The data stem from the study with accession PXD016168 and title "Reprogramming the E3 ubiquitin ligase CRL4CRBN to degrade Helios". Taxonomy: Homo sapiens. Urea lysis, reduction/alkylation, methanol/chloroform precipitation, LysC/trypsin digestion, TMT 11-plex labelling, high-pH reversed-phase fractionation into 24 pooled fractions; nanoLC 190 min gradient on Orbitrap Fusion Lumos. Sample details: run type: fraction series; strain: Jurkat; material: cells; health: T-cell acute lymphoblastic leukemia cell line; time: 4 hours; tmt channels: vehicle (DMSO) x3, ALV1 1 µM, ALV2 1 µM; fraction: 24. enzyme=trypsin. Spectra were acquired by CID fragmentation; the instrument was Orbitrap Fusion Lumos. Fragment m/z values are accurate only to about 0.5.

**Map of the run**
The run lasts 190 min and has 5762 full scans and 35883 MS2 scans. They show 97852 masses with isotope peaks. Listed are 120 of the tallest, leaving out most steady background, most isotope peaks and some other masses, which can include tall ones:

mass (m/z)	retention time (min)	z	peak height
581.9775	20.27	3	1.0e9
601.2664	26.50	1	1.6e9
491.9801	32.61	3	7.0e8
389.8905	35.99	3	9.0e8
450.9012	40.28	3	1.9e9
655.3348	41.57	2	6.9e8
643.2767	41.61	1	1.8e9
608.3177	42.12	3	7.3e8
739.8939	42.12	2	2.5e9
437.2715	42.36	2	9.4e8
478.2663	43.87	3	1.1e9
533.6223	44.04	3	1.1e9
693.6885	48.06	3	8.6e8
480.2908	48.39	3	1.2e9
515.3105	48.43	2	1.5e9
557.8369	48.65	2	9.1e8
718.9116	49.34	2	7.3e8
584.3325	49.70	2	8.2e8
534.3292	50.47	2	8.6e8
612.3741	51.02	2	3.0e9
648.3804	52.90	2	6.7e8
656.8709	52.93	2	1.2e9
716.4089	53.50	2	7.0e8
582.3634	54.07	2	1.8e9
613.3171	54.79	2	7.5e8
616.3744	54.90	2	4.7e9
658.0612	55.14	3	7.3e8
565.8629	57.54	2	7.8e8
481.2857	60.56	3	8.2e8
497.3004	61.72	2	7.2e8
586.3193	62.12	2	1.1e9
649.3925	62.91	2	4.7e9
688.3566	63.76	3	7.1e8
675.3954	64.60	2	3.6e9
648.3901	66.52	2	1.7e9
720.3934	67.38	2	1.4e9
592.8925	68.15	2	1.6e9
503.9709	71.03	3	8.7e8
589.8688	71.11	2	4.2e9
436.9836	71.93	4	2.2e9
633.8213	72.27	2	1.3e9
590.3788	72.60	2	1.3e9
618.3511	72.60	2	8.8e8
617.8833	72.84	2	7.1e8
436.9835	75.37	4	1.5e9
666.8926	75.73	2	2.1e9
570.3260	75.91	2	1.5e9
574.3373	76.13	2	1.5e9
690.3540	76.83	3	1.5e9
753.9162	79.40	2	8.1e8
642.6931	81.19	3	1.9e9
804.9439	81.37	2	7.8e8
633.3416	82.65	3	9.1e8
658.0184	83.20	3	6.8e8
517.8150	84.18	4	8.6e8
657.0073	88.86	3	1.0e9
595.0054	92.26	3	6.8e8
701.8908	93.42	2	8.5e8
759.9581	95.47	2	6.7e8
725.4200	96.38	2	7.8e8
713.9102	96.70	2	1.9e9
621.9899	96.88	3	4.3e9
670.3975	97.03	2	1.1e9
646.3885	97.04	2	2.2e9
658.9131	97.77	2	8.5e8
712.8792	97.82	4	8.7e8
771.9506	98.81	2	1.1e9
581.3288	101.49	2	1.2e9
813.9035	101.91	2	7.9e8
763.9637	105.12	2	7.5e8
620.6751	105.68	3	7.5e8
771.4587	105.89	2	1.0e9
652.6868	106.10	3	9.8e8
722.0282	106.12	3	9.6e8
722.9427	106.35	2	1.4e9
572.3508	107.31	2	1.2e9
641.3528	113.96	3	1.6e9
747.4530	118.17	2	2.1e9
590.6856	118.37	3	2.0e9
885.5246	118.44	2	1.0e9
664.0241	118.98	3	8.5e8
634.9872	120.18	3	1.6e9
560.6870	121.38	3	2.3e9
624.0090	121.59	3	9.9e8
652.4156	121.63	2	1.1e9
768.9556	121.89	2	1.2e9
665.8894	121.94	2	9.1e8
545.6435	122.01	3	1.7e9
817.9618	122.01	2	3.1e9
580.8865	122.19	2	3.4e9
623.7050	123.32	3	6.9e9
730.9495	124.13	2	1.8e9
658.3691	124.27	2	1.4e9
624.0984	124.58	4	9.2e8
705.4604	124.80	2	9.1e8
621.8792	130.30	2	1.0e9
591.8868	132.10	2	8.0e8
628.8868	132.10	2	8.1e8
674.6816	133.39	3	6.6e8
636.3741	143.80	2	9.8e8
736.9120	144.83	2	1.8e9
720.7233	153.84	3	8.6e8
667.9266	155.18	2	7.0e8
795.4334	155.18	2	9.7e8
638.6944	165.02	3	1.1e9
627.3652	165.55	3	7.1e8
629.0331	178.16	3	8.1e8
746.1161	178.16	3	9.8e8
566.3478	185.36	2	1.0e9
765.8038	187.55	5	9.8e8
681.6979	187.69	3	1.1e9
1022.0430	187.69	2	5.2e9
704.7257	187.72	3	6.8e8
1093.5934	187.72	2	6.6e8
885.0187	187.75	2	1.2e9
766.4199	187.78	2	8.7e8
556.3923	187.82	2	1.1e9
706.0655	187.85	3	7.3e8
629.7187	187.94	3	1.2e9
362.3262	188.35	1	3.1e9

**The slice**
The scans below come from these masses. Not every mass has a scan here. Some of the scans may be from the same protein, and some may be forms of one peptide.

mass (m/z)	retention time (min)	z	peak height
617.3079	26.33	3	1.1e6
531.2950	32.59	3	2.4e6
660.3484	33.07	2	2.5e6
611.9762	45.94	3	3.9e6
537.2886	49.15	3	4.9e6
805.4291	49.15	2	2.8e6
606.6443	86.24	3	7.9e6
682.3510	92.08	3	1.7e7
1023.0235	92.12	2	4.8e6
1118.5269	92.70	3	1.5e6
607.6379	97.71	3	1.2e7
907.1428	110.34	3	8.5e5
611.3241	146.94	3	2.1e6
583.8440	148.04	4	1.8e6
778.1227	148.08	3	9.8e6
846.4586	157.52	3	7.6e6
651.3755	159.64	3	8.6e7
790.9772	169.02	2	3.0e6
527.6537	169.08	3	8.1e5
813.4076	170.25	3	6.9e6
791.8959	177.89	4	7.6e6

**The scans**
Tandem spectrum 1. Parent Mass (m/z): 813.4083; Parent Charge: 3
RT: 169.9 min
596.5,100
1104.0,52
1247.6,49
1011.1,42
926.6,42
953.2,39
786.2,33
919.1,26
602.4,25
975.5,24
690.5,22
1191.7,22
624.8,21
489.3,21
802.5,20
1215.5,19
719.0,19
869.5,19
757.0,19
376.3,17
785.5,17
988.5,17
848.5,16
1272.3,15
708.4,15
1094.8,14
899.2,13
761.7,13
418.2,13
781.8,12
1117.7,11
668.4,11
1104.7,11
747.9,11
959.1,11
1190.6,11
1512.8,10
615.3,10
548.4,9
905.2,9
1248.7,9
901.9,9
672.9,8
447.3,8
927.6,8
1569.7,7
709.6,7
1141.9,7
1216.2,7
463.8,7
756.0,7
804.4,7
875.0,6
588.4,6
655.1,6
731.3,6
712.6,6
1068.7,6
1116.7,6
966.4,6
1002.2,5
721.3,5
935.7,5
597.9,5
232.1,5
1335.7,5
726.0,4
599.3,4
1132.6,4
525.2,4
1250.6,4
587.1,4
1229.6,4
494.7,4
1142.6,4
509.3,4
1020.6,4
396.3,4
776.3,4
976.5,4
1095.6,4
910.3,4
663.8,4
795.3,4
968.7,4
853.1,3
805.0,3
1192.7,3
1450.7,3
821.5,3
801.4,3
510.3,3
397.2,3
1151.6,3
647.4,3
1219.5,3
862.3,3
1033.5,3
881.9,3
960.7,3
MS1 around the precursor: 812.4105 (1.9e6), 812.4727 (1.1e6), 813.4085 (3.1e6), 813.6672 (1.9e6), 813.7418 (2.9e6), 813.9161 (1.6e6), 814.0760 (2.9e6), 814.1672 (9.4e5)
Likeliest peptide: (tmt)-EGSGGNAWDSGPPAGPGILAWGR, very strong
Peak labels: 596.5 -> y12^2+ | 1104.0 -> b21^2+ | 1247.6 -> b11 | 1011.1 -> b20^2+ | 926.6 -> y9 | 919.1 -> b18^2+ | 602.4 -> y5 | 975.5 -> b19^2+ | 1191.7 -> y12 | 489.3 -> y4 | 802.5 -> b7 | 869.5 -> y8 | 757.0 -> b14^2+ | 785.5 -> b15^2+ or b7-NH3 | 988.5 -> b8 | 1094.8 -> y11 | 418.2 -> y3 | 668.4 -> y14^2+ | 747.9 -> b14-H2O^2+ | 1190.6 -> b10 | 1512.8 -> b14 | 615.3 -> b11-H2O^2+ | 672.9 -> b12^2+ | 927.6 -> y9 M+1 | 1569.7 -> b15 | 463.8 -> y9^2+ | 731.3 -> b6 | 721.3 -> b13^2+ | 232.1 -> y2 | 1335.7 -> y14 | 726.0 -> y15^2+ | 599.3 -> b5-H2O | 1132.6 -> b22^2+ | 1095.6 -> y11 M+1 | 663.8 -> b12-H2O^2+ | 968.7 -> y20^2+ | 1192.7 -> y12 M+1 | 1450.7 -> y15

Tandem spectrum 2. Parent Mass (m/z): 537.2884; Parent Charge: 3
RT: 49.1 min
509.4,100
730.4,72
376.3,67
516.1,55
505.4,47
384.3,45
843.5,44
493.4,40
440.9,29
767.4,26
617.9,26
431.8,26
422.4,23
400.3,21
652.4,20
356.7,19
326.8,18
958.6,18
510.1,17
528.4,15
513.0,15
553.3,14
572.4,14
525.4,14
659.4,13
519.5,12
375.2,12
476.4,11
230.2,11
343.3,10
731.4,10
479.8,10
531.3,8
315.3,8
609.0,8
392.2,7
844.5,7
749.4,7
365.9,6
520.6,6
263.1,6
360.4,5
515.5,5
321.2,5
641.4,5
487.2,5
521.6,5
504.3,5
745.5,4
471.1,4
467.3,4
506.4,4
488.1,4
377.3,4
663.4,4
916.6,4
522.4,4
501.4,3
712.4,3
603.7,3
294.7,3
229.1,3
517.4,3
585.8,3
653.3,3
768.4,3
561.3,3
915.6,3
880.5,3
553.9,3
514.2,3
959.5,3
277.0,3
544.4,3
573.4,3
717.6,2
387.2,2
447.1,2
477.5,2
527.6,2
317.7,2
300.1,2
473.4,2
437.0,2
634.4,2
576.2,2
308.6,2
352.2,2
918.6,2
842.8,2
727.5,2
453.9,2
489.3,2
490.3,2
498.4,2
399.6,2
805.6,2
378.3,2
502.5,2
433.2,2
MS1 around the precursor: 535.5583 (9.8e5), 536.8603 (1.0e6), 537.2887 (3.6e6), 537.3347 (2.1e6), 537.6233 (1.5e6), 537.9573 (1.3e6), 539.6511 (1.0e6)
Likeliest peptide: (tmt)-ENVSALDM(ox)EK(tmt), very strong
Peak labels: 730.4 -> b5 | 376.3 -> y1 | 505.4 -> y2 | 384.3 -> y4^2+ | 843.5 -> b6 | 440.9 -> y5^2+ | 767.4 -> y4 | 431.8 -> y5-H2O^2+ | 422.4 -> b6^2+ | 652.4 -> y3 | 356.7 -> b5-H2O^2+ | 326.8 -> y3^2+ | 958.6 -> b7 | 553.3 -> b8^2+ | 572.4 -> b3 | 659.4 -> b4 | 476.4 -> y6^2+ | 731.4 -> b5 M+1 | 479.8 -> b7^2+ | 844.5 -> b6 M+1 | 749.4 -> y4-H2O | 641.4 -> b4-H2O | 506.4 -> y2 M+1 | 377.3 -> y1 M+1 | 653.3 -> y3 M+1 | 768.4 -> y4 M+1 | 880.5 -> y5 | 959.5 -> b7 M+1 | 573.4 -> b3 M+1 | 473.4 -> b2 | 634.4 -> y3-H2O

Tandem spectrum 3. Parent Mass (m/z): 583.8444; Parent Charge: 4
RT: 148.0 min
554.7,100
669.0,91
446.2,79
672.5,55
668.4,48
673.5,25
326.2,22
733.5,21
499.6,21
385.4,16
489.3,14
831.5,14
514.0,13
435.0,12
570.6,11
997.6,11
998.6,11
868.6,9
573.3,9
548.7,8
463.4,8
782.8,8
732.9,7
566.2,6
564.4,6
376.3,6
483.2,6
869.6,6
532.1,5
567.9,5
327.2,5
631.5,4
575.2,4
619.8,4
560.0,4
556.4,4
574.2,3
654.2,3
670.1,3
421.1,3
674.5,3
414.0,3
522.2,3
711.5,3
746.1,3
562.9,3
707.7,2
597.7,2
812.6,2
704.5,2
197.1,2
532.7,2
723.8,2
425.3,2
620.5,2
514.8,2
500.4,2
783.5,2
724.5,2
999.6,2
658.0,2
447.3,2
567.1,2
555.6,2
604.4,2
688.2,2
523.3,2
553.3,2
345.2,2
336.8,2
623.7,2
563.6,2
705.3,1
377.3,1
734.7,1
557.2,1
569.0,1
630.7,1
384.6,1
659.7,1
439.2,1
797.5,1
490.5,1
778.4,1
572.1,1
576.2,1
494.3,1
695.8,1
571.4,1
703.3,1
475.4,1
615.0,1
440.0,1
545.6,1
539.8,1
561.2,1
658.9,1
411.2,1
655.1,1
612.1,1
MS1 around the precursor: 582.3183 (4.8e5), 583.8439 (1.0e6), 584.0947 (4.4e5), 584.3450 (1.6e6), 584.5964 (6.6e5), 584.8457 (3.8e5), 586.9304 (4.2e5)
Likeliest peptide: (tmt)-LTEVPVEPVLTVHPESK(tmt), very strong
Peak labels: 554.7 -> y13^3+ | 446.2 -> y10^3+ | 672.5 -> b4 | 668.4 -> y10^2+ | 673.5 -> b4 M+1 | 499.6 -> b7^2+ | 385.4 -> b5^2+ | 489.3 -> y11^3+ | 514.0 -> y7^2+ | 435.0 -> b6^2+ | 570.6 -> y8^2+ | 997.6 -> b7 | 868.6 -> b6 | 573.3 -> b3 | 732.9 -> y11^2+ | 376.3 -> y1 | 869.6 -> b6 M+1 | 619.8 -> y9^2+ | 574.2 -> b3 M+1 | 704.5 -> b11^2+ | 377.3 -> y1 M+1

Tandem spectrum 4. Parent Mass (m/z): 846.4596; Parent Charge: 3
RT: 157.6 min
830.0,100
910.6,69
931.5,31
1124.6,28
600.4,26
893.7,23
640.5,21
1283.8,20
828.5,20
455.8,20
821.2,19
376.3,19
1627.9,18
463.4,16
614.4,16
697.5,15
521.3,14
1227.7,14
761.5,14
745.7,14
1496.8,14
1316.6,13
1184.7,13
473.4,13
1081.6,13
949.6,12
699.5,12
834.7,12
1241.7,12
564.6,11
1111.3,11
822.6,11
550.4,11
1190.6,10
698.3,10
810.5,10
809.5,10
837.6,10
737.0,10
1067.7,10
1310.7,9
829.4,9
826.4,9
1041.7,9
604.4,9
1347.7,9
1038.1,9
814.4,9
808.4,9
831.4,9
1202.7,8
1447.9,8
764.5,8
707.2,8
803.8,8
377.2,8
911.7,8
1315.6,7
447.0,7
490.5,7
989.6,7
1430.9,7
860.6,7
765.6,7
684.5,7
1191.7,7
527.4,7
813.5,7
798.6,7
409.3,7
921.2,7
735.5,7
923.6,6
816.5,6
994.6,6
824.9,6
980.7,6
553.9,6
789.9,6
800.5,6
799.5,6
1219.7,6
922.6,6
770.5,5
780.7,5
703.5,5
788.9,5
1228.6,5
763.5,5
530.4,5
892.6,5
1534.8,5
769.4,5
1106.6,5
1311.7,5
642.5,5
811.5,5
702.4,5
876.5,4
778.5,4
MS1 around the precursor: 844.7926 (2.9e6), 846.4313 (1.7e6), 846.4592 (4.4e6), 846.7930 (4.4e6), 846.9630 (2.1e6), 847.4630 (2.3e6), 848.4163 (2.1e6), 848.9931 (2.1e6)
Likeliest peptide: (tmt)-SPLLGPVSSGWGEMPNVHSK(tmt), very strong
Peak labels: 910.6 -> y6 | 1124.6 -> b10 | 600.4 -> y3 | 893.7 -> b7 | 640.5 -> b4 | 455.8 -> y6^2+ | 376.3 -> y1 | 1627.9 -> b14 | 463.4 -> y2 | 614.4 -> y9^2+ or y15^3+ | 697.5 -> b5 | 521.3 -> y7^2+ | 1227.7 -> y9 | 1496.8 -> b13 | 1081.6 -> b19^2+ | 949.6 -> y16^2+ | 699.5 -> y4 | 1111.3 -> y19^2+ | 1067.7 -> b9 | 1310.7 -> b11 | 1041.7 -> y7 | 1038.1 -> b18^2+ | 911.7 -> y6 M+1 | 684.5 -> b12^2+ | 527.4 -> b3 | 813.5 -> y5 | 921.2 -> y15^2+ | 980.7 -> b8 | 553.9 -> b10-H2O^2+ | 770.5 -> y12-H2O^2+ | 1228.6 -> y9 M+1 | 892.6 -> y6-H2O | 1311.7 -> b11 M+1

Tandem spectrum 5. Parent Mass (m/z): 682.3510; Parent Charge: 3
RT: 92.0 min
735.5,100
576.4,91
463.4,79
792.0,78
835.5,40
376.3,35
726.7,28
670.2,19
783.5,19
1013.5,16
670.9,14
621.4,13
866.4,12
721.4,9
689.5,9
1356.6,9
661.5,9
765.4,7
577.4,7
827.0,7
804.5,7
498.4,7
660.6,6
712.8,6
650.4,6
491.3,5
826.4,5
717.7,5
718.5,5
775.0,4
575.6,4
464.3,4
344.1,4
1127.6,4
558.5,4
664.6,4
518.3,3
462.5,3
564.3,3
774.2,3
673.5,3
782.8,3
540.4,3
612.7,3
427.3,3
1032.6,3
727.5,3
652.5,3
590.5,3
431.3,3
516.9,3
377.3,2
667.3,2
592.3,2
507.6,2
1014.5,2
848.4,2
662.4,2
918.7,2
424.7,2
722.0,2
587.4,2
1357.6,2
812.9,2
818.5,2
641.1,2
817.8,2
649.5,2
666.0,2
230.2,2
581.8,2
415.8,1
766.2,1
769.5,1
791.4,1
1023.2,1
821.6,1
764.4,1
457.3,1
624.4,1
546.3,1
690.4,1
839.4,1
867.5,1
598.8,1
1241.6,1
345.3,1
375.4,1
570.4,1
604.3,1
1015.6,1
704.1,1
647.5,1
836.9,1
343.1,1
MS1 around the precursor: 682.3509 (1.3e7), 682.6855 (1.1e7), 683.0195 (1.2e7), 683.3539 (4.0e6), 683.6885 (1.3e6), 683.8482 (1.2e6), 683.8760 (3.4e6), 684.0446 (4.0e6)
Likeliest peptide: (tmt)-SNSC(cam)STFNNDILSK(tmt), very strong
Peak labels: 735.5 -> b11^2+ | 576.4 -> y3 | 463.4 -> y2 | 792.0 -> b12^2+ | 835.5 -> b13^2+ | 376.3 -> y1 | 726.7 -> b11-H2O^2+ or b11-NH3^2+ | 670.2 -> b10-H2O^2+ | 1013.5 -> b7 | 621.4 -> b9^2+ | 866.4 -> b6 | 689.5 -> y4 | 1356.6 -> b10 | 661.5 -> b4-NH3 | 765.4 -> b5 | 577.4 -> y3 M+1 | 804.5 -> y5 | 498.4 -> b7-H2O^2+ | 464.3 -> y2 M+1 | 1127.6 -> b8 | 558.5 -> y3-H2O | 518.3 -> b3 | 564.3 -> b8^2+ | 1032.6 -> y7 | 590.5 -> y8^2+ | 431.3 -> b2 | 516.9 -> y7^2+ | 377.3 -> y1 M+1 | 1014.5 -> b7 M+1 | 848.4 -> b6-H2O | 662.4 -> b4-NH3 M+1 | 918.7 -> y6 | 1357.6 -> b10 M+1 | 766.2 -> b5 M+1 | 690.4 -> y4 M+1 | 867.5 -> b6 M+1 | 1241.6 -> b9

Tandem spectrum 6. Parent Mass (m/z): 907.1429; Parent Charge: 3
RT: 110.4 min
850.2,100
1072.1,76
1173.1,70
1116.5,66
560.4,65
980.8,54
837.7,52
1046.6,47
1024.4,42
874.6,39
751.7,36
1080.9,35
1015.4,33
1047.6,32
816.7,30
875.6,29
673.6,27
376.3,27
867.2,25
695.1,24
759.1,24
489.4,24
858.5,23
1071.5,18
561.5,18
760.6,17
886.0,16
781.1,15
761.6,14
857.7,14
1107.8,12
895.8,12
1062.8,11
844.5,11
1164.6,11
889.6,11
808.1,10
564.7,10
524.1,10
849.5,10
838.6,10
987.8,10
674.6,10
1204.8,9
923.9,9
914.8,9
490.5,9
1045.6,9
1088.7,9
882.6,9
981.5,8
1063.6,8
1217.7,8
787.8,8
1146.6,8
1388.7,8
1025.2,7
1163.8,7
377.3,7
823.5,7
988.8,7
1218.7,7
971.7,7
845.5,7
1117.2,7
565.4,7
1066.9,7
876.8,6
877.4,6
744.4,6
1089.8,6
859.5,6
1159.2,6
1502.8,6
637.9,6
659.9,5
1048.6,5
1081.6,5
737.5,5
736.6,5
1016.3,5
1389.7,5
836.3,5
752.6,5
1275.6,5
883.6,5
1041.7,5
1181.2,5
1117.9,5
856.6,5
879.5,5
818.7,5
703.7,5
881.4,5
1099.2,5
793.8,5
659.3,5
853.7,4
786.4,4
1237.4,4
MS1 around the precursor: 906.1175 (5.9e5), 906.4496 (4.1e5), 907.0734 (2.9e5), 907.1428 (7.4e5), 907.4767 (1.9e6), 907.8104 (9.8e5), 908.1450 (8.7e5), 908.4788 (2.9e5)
Likeliest peptide: (tmt)-PHGTMEYTAGNQDTLNSIALK(tmt), very strong
Peak labels: 1173.1 -> b20^2+ | 1116.5 -> b19^2+ | 560.4 -> y3 | 980.8 -> b16^2+ | 837.7 -> y14^2+ | 1024.4 -> b17^2+ | 874.6 -> y6 | 751.7 -> y12^2+ | 1080.9 -> b18^2+ | 816.7 -> b13^2+ | 673.6 -> y4 | 376.3 -> y1 | 867.2 -> b14^2+ | 695.1 -> b11^2+ | 759.1 -> b12^2+ | 489.4 -> y2 | 1071.5 -> b18-H2O^2+ | 561.5 -> y3 M+1 | 760.6 -> y5 | 987.8 -> y7 | 674.6 -> y4 M+1 | 923.9 -> b15^2+ | 490.5 -> y2 M+1 | 1045.6 -> b7 | 1088.7 -> y8 | 1217.7 -> b9 | 787.8 -> y13^2+ | 1146.6 -> b8 | 1388.7 -> b11 | 988.8 -> y7 M+1 | 1218.7 -> b9 M+1 | 1089.8 -> y8 M+1 | 1502.8 -> y12 | 637.9 -> b10^2+ | 1389.7 -> b11 M+1 | 856.6 -> y6-H2O

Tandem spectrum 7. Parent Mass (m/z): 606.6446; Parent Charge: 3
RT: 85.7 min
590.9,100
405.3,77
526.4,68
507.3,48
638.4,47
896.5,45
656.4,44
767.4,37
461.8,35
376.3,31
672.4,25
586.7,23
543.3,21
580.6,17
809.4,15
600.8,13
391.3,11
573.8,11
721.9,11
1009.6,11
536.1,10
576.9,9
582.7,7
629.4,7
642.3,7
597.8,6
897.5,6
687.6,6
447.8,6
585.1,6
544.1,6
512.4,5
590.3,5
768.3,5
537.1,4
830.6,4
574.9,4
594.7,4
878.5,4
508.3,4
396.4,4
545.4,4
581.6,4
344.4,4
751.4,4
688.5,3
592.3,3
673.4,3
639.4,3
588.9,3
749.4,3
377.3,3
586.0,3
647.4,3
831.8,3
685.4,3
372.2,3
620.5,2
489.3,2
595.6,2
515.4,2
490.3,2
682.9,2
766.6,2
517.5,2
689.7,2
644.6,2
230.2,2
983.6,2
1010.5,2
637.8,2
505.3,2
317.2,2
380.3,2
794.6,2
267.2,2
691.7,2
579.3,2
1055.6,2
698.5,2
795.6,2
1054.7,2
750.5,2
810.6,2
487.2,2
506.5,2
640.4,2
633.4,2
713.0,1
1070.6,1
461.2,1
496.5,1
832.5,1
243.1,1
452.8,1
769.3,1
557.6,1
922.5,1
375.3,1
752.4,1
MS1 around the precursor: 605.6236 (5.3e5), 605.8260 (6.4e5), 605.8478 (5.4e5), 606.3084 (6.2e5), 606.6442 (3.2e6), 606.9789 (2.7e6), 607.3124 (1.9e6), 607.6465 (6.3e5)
Likeliest peptide: (tmt)-SPEEHLEEMMK(tmt), very strong
Peak labels: 590.9 -> b8^2+ | 405.3 -> b5^2+ | 526.4 -> b7^2+ | 507.3 -> y2 | 638.4 -> y3 | 896.5 -> y5 | 656.4 -> b9^2+ | 767.4 -> y4 | 461.8 -> b6^2+ | 376.3 -> y1 | 672.4 -> b4 | 543.3 -> b3 | 809.4 -> b5 | 600.8 -> precursor-H2O^3+ | 573.8 -> y7^2+ | 721.9 -> b10^2+ | 1009.6 -> y6 | 897.5 -> y5 M+1 | 768.3 -> y4 M+1 | 508.3 -> y2 M+1 | 751.4 -> y10^2+ | 673.4 -> b4 M+1 | 639.4 -> y3 M+1 | 749.4 -> y4-H2O | 377.3 -> y1 M+1 | 489.3 -> y2-H2O | 515.4 -> a3 | 1010.5 -> y6 M+1 | 750.5 -> y4-H2O M+1 | 810.6 -> b5 M+1

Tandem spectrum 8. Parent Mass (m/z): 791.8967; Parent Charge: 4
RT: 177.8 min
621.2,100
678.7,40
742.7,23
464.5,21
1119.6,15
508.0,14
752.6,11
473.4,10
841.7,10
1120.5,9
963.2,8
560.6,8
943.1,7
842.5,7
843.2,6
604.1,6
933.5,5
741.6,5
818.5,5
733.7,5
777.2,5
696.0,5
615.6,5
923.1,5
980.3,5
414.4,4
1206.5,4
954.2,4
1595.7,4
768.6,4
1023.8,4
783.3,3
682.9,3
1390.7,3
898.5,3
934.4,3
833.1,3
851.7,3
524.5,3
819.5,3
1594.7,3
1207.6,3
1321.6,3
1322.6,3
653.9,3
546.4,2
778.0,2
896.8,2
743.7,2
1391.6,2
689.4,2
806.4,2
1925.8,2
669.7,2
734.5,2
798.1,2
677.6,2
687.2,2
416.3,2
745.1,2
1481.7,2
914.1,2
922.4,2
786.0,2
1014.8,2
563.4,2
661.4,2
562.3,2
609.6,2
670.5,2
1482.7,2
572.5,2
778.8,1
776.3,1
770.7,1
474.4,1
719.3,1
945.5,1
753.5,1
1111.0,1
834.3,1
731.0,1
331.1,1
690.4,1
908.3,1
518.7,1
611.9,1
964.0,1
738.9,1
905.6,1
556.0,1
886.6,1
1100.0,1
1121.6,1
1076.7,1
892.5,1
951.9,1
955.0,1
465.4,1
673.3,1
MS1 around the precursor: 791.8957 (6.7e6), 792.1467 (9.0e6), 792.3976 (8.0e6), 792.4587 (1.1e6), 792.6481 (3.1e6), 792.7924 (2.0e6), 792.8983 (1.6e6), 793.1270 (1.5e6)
Likeliest peptide: (tmt)-WSWEDWSDC(cam)LSQDPESPK(tmt)PK(tmt), very strong
Peak labels: 621.2 -> y7^2+ | 678.7 -> y8^2+ | 742.7 -> y9^2+ | 464.5 -> y4^2+ | 1119.6 -> b6 or b16^2+ | 508.0 -> y5^2+ | 473.4 -> y2 | 841.7 -> b11^2+ | 963.2 -> b13^2+ | 933.5 -> b5 | 818.5 -> b4 | 615.6 -> y12^3+ | 980.3 -> y13^2+ | 1206.5 -> b7 | 954.2 -> b13-H2O^2+ | 1023.8 -> y14^2+ | 783.3 -> y16^3+ | 682.9 -> y14^3+ | 934.4 -> b5 M+1 | 524.5 -> y10^3+ | 819.5 -> b4 M+1 | 1594.7 -> b10 | 1207.6 -> b7 M+1 | 1321.6 -> b8 | 1322.6 -> b8 M+1 | 653.9 -> y13^3+ | 689.4 -> b3 | 474.4 -> y2 M+1 | 690.4 -> b3 M+1

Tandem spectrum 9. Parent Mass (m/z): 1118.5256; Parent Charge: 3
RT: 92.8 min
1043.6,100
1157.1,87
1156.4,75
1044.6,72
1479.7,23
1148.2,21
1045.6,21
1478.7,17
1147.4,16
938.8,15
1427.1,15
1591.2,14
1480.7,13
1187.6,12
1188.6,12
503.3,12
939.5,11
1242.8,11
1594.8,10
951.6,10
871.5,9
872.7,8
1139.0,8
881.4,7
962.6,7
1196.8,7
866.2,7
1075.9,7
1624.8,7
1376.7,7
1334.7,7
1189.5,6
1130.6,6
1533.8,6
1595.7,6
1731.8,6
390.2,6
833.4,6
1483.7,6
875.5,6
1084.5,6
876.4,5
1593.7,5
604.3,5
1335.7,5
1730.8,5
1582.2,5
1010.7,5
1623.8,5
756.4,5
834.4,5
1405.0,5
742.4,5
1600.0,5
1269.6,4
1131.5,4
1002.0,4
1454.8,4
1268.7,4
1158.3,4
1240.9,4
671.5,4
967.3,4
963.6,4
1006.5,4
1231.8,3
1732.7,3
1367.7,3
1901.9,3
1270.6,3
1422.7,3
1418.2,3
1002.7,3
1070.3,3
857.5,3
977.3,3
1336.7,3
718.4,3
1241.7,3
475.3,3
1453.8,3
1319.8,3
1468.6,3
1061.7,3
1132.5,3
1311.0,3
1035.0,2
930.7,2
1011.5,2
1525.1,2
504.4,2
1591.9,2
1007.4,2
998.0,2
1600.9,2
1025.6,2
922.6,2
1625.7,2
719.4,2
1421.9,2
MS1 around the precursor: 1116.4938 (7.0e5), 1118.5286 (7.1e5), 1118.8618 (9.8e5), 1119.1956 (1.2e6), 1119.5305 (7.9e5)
Likeliest peptide: (tmt)-C(cam)LPAAEGDPQGQGLHDGSFGPASGTLGQEDR, very strong
Peak labels: 1043.6 -> y21^2+ or b8 | 1156.4 -> y23^2+ | 1478.7 -> y15 | 1147.4 -> y23-H2O^2+ | 938.8 -> b16^2+ | 1187.6 -> y12 | 503.3 -> b2 | 871.5 -> b6 | 962.6 -> y9 | 1334.7 -> y13 | 1130.6 -> y11 | 1731.8 -> y17 M+1 | 390.2 -> b1 | 875.5 -> y8 | 1593.7 -> y16 | 604.3 -> y5 | 1335.7 -> y13 M+1 | 1730.8 -> y17 | 1010.7 -> b18^2+ | 1623.8 -> b14 | 742.4 -> b5 | 1131.5 -> y11 M+1 | 671.5 -> b4 | 963.6 -> y9 M+1 | 475.3 -> a2 | 1453.8 -> b12 | 504.4 -> b2 M+1 | 1025.6 -> b8-H2O | 922.6 -> y18^2+

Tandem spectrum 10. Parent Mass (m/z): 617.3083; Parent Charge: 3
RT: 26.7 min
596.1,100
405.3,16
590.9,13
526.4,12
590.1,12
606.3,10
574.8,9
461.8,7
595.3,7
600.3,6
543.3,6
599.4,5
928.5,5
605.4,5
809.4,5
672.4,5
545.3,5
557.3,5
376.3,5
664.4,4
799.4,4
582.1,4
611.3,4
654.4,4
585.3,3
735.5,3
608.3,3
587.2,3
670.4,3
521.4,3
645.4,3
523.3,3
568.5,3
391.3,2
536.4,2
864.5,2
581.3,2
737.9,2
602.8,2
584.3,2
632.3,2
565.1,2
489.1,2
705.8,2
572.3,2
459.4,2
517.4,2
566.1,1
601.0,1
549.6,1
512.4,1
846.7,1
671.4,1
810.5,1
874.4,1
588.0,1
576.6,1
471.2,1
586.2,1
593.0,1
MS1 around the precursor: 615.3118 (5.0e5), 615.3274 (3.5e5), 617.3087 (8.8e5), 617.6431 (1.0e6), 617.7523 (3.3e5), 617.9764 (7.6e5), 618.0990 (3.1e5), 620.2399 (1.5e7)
Relative to scan 7, the neutral mass is about 31.99 Da heavier. Recurring here: that scan's b3, b4, b5, b5^2+, b6^2+, b7^2+, b8^2+ and y1. Shifted by that mass, divided by the ion's charge: scan 7's b10^2+ to 737.9, y3 to 670.4, y4 to 799.4, y5 to 928.5, y7^2+ to 590.1.
Likeliest peptide: (tmt)-SPEEHLEEM(ox)M(ox)K(tmt), very strong
Peak labels: 405.3 -> b5^2+ | 590.9 -> b8^2+ | 526.4 -> b7^2+ | 590.1 -> y7^2+ | 461.8 -> b6^2+ | 543.3 -> b3 | 928.5 -> y5 | 809.4 -> b5 | 672.4 -> b4 | 376.3 -> y1 | 664.4 -> b9^2+ | 799.4 -> y4 | 670.4 -> y3 | 521.4 -> y6^2+ | 523.3 -> y2 | 737.9 -> b10^2+ | 671.4 -> y3 M+1 | 810.5 -> b5 M+1

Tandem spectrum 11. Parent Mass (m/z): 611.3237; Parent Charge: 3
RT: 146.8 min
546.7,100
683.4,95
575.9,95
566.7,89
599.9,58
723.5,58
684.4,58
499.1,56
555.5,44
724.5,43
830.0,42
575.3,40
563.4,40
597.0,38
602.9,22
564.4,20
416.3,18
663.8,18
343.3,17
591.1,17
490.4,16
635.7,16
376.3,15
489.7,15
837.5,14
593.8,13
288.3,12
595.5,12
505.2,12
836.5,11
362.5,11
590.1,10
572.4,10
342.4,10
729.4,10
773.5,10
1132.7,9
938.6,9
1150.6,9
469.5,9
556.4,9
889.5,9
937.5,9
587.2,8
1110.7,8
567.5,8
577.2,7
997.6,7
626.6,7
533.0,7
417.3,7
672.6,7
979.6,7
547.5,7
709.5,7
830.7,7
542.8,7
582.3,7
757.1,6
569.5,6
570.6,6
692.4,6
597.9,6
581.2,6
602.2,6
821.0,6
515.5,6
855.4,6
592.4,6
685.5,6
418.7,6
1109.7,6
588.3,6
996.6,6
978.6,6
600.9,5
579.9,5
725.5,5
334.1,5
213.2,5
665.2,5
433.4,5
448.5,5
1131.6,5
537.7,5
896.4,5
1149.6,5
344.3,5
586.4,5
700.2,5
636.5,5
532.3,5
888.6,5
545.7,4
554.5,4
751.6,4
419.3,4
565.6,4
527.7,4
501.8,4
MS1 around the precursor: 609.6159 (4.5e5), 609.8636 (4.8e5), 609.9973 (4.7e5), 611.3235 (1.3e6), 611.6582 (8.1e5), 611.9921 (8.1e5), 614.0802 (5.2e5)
Likeliest peptide: (tmt)-IPDQPDTLC(cam)FQIR, very strong
Peak labels: 683.4 -> b4 | 723.5 -> y5 | 499.1 -> b7^2+ | 555.5 -> b8^2+ | 575.3 -> y9^2+ | 563.4 -> y4 | 564.4 -> y4 M+1 | 416.3 -> y3 | 343.3 -> b1 | 635.7 -> b9^2+ | 288.3 -> y2 | 836.5 -> y6 | 362.5 -> y5^2+ | 342.4 -> b4^2+ | 469.5 -> y7^2+ | 937.5 -> y7 | 417.3 -> y3 M+1 | 979.6 -> b7-NH3 | 1109.7 -> b8 | 996.6 -> b7 | 1131.6 -> y9-H2O | 1149.6 -> y9

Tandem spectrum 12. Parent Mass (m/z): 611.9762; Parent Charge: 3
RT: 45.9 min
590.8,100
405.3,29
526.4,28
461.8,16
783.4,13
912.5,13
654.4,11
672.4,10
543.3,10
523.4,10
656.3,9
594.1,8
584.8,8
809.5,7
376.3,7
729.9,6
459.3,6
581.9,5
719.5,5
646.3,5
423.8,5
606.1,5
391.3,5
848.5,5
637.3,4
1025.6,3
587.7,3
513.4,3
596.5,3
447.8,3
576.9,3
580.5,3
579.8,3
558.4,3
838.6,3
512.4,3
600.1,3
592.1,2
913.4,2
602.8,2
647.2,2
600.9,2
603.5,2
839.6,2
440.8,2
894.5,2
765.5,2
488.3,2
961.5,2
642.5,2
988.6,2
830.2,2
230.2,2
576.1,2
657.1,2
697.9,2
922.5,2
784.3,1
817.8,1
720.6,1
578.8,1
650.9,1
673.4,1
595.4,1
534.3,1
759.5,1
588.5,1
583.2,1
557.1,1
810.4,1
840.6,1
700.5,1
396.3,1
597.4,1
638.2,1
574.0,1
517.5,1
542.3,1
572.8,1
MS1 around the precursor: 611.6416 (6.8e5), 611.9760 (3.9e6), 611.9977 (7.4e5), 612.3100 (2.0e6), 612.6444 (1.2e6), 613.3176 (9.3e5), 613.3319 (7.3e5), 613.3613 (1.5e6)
Against scan 10, this peptide measures about 16.00 Da lighter. Shared peaks include scan 10's b4, b5, b5^2+, b6^2+, b7^2+, b8^2+, y1 and y2. Shifted by that mass, divided by the ion's charge: that scan's b9^2+ to 656.3, b10^2+ to 729.9, y3 to 654.4, y4 to 783.4, y5 to 912.5.
Likeliest peptide: (tmt)-SPEEHLEEMM(ox)K(tmt), very strong
Peak labels: 590.8 -> b8^2+ | 405.3 -> b5^2+ | 526.4 -> b7^2+ | 461.8 -> b6^2+ | 783.4 -> y4 | 912.5 -> y5 | 654.4 -> y3 | 672.4 -> b4 | 543.3 -> b3 | 523.4 -> y2 | 656.3 -> b9^2+ | 809.5 -> b5 | 376.3 -> y1 | 729.9 -> b10^2+ | 646.3 -> y8^2+ | 1025.6 -> y6 | 513.4 -> y6^2+ | 447.8 -> y5-H2O^2+ | 913.4 -> y5 M+1 | 784.3 -> y4 M+1 | 673.4 -> b4 M+1 | 810.4 -> b5 M+1

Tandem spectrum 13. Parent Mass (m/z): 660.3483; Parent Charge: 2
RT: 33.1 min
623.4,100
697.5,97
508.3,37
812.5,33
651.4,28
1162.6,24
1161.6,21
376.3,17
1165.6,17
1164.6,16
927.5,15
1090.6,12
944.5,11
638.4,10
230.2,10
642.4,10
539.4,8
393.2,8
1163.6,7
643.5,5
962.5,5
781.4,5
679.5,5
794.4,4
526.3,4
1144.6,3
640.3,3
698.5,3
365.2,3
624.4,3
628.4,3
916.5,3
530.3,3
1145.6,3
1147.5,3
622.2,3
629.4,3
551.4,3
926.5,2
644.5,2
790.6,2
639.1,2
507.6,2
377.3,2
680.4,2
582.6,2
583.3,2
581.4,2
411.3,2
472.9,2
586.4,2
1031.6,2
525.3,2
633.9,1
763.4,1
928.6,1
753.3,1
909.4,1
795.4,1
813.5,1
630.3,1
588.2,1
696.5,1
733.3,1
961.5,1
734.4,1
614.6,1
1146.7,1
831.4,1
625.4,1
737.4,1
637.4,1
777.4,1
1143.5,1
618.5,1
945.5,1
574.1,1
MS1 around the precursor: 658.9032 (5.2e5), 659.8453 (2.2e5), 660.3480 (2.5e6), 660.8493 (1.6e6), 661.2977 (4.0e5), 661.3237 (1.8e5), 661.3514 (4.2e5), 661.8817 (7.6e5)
Likeliest peptide: (tmt)-YDDGTYK(tmt), very strong
Peak labels: 623.4 -> b3 | 697.5 -> y4 | 508.3 -> b2 | 812.5 -> y5 | 651.4 -> precursor-H2O^2+ | 376.3 -> y1 | 927.5 -> y6 | 944.5 -> b6 | 539.4 -> y2 | 393.2 -> b1 | 781.4 -> b5 | 679.5 -> y4-H2O | 794.4 -> y5-H2O | 640.3 -> y3 | 698.5 -> y4 M+1 | 365.2 -> a1 | 624.4 -> b3 M+1 | 916.5 -> a6 | 926.5 -> b6-H2O | 377.3 -> y1 M+1 | 928.6 -> y6 M+1 | 813.5 -> y5 M+1 | 945.5 -> b6 M+1

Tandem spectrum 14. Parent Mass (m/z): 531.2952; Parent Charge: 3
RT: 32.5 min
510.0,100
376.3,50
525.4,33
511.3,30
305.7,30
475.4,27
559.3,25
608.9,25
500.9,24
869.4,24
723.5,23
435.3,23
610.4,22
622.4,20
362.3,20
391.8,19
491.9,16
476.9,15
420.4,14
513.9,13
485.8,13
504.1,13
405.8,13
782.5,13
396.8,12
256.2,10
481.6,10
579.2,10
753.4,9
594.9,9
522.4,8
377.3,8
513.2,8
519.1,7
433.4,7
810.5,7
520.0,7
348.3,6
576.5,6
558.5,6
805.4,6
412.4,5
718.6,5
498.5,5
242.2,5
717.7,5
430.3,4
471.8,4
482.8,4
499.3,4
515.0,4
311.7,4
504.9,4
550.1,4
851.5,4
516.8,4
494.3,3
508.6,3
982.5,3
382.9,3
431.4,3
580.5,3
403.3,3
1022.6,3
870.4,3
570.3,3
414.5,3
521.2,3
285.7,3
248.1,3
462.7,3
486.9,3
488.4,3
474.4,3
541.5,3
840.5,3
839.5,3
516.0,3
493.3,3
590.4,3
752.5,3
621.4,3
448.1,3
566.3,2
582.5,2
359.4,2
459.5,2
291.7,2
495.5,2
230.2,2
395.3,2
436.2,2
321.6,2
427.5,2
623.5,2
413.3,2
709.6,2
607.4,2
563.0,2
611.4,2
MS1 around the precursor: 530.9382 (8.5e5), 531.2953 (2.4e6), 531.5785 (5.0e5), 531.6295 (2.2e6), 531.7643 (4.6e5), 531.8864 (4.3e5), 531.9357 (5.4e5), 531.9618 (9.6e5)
Likeliest peptide: (tmt)-GSHVLSC(cam)M(ox)VK(tmt), very strong
Peak labels: 376.3 -> y1 | 525.4 -> precursor-H2O^3+ | 511.3 -> b3 | 305.7 -> b4^2+ | 475.4 -> y2 | 559.3 -> b8^2+ | 608.9 -> b9^2+ | 869.4 -> y5 | 723.5 -> b5 | 435.3 -> y5^2+ | 610.4 -> b4 | 622.4 -> y3 | 362.3 -> b5^2+ | 391.8 -> y4^2+ | 491.9 -> y6^2+ | 476.9 -> b7-H2O^2+ | 485.8 -> b7^2+ | 405.8 -> b6^2+ | 782.5 -> y4 | 396.8 -> b6-H2O^2+ | 256.2 -> b3^2+ | 377.3 -> y1 M+1 | 810.5 -> b6 | 982.5 -> y6 | 870.4 -> y5 M+1 | 493.3 -> b3-H2O | 623.5 -> y3 M+1 | 611.4 -> b4 M+1

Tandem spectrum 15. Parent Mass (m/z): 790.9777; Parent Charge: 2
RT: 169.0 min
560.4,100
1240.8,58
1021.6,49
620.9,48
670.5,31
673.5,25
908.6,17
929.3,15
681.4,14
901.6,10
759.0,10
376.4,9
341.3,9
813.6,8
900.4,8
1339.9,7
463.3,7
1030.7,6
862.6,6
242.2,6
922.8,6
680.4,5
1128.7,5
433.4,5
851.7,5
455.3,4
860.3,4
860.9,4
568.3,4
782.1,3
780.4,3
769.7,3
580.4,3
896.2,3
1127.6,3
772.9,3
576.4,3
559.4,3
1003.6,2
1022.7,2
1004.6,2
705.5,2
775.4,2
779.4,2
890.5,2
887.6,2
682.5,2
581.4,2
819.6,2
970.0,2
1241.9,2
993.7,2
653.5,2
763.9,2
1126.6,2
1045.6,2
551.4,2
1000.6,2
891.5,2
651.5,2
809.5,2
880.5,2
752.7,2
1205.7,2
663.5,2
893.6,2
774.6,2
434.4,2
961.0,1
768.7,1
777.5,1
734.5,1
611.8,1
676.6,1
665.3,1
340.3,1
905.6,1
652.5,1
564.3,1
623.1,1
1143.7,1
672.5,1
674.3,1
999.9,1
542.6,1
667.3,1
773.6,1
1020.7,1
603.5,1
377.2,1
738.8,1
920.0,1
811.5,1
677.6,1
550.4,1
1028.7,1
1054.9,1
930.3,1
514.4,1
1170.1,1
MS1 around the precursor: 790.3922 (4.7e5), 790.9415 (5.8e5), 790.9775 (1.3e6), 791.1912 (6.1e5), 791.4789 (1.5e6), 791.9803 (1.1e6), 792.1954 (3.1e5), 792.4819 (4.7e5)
Likeliest peptide: IQVPIEDILPSK(tmt), very strong
Peak labels: 560.4 -> y3 | 1240.8 -> y9 | 1021.6 -> b9 | 620.9 -> y9^2+ | 670.5 -> y10^2+ | 673.5 -> y4 | 908.6 -> b8 | 901.6 -> y6 | 376.4 -> y1 | 341.3 -> b3 | 1339.9 -> y10 | 463.3 -> y2 | 1030.7 -> y7 | 242.2 -> b2 | 680.4 -> b6 | 782.1 -> precursor-H2O^2+ | 1003.6 -> b9-H2O | 1022.7 -> b9 M+1 | 890.5 -> b8-H2O | 1241.9 -> y9 M+1 | 674.3 -> y4 M+1 | 377.2 -> y1 M+1

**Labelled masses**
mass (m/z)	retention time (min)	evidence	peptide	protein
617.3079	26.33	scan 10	(tmt)-SPEEHLEEM(ox)M(ox)K(tmt)	BAZ1B
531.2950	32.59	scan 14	(tmt)-GSHVLSC(cam)M(ox)VK(tmt)	BAZ1B
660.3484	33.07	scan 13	(tmt)-YDDGTYK(tmt)	PREX1
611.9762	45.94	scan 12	(tmt)-SPEEHLEEMM(ox)K(tmt)	BAZ1B
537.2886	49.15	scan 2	(tmt)-ENVSALDM(ox)EK(tmt)	PNN
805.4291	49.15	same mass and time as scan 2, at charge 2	(tmt)-ENVSALDM(ox)EK(tmt)	PNN
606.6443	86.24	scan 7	(tmt)-SPEEHLEEMMK(tmt)	BAZ1B
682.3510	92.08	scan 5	(tmt)-SNSC(cam)STFNNDILSK(tmt)	NCOA7
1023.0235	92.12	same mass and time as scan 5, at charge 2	(tmt)-SNSC(cam)STFNNDILSK(tmt)	NCOA7
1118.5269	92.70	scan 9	(tmt)-C(cam)LPAAEGDPQGQGLHDGSFGPASGTLGQEDR	PREX1
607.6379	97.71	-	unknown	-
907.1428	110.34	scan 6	(tmt)-PHGTMEYTAGNQDTLNSIALK(tmt)	NCOA7
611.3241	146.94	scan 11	(tmt)-IPDQPDTLC(cam)FQIR	PREX1
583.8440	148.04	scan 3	(tmt)-LTEVPVEPVLTVHPESK(tmt)	PNN
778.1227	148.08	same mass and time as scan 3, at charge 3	(tmt)-LTEVPVEPVLTVHPESK(tmt)	PNN
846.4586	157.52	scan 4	(tmt)-SPLLGPVSSGWGEMPNVHSK(tmt)	TNRC6C
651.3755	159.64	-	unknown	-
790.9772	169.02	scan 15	IQVPIEDILPSK(tmt)	NCOA7
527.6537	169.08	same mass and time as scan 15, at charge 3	IQVPIEDILPSK(tmt)	NCOA7
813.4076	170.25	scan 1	(tmt)-EGSGGNAWDSGPPAGPGILAWGR	TNRC6C
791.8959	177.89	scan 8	(tmt)-WSWEDWSDC(cam)LSQDPESPK(tmt)PK(tmt)	NCBP1

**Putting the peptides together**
- Scans 1 and 4: 2 peptides of Trinucleotide repeat-containing gene 6C protein (TNRC6C, Q9HCJ0). These scans cover residues 501-523 and 1000-1019 of its 1936 residues.
- Scans 2 and 3: 2 peptides of Pinin (PNN, Q9H307). These scans cover residues 447-456 and 537-553 of its 717 residues.
- Scans 5, 6 and 15: 3 peptides of Nuclear receptor coactivator 7 (NCOA7, Q8NI08). These scans cover residues 110-130, 637-648 and 914-927 of its 942 residues.
- Scans 7, 10, 12 and 14: 2 peptides of Tyrosine-protein kinase BAZ1B (BAZ1B, Q9UIG0). These scans cover residues 361-371 and 1422-1431 of its 1483 residues.
- Scans 9, 11 and 13: 3 peptides of Phosphatidylinositol 3,4,5-trisphosphate-dependent Rac exchanger 1 protein (PREX1, Q8TCU6). These scans cover residues 496-502, 712-724 and 1032-1062 of its 1659 residues.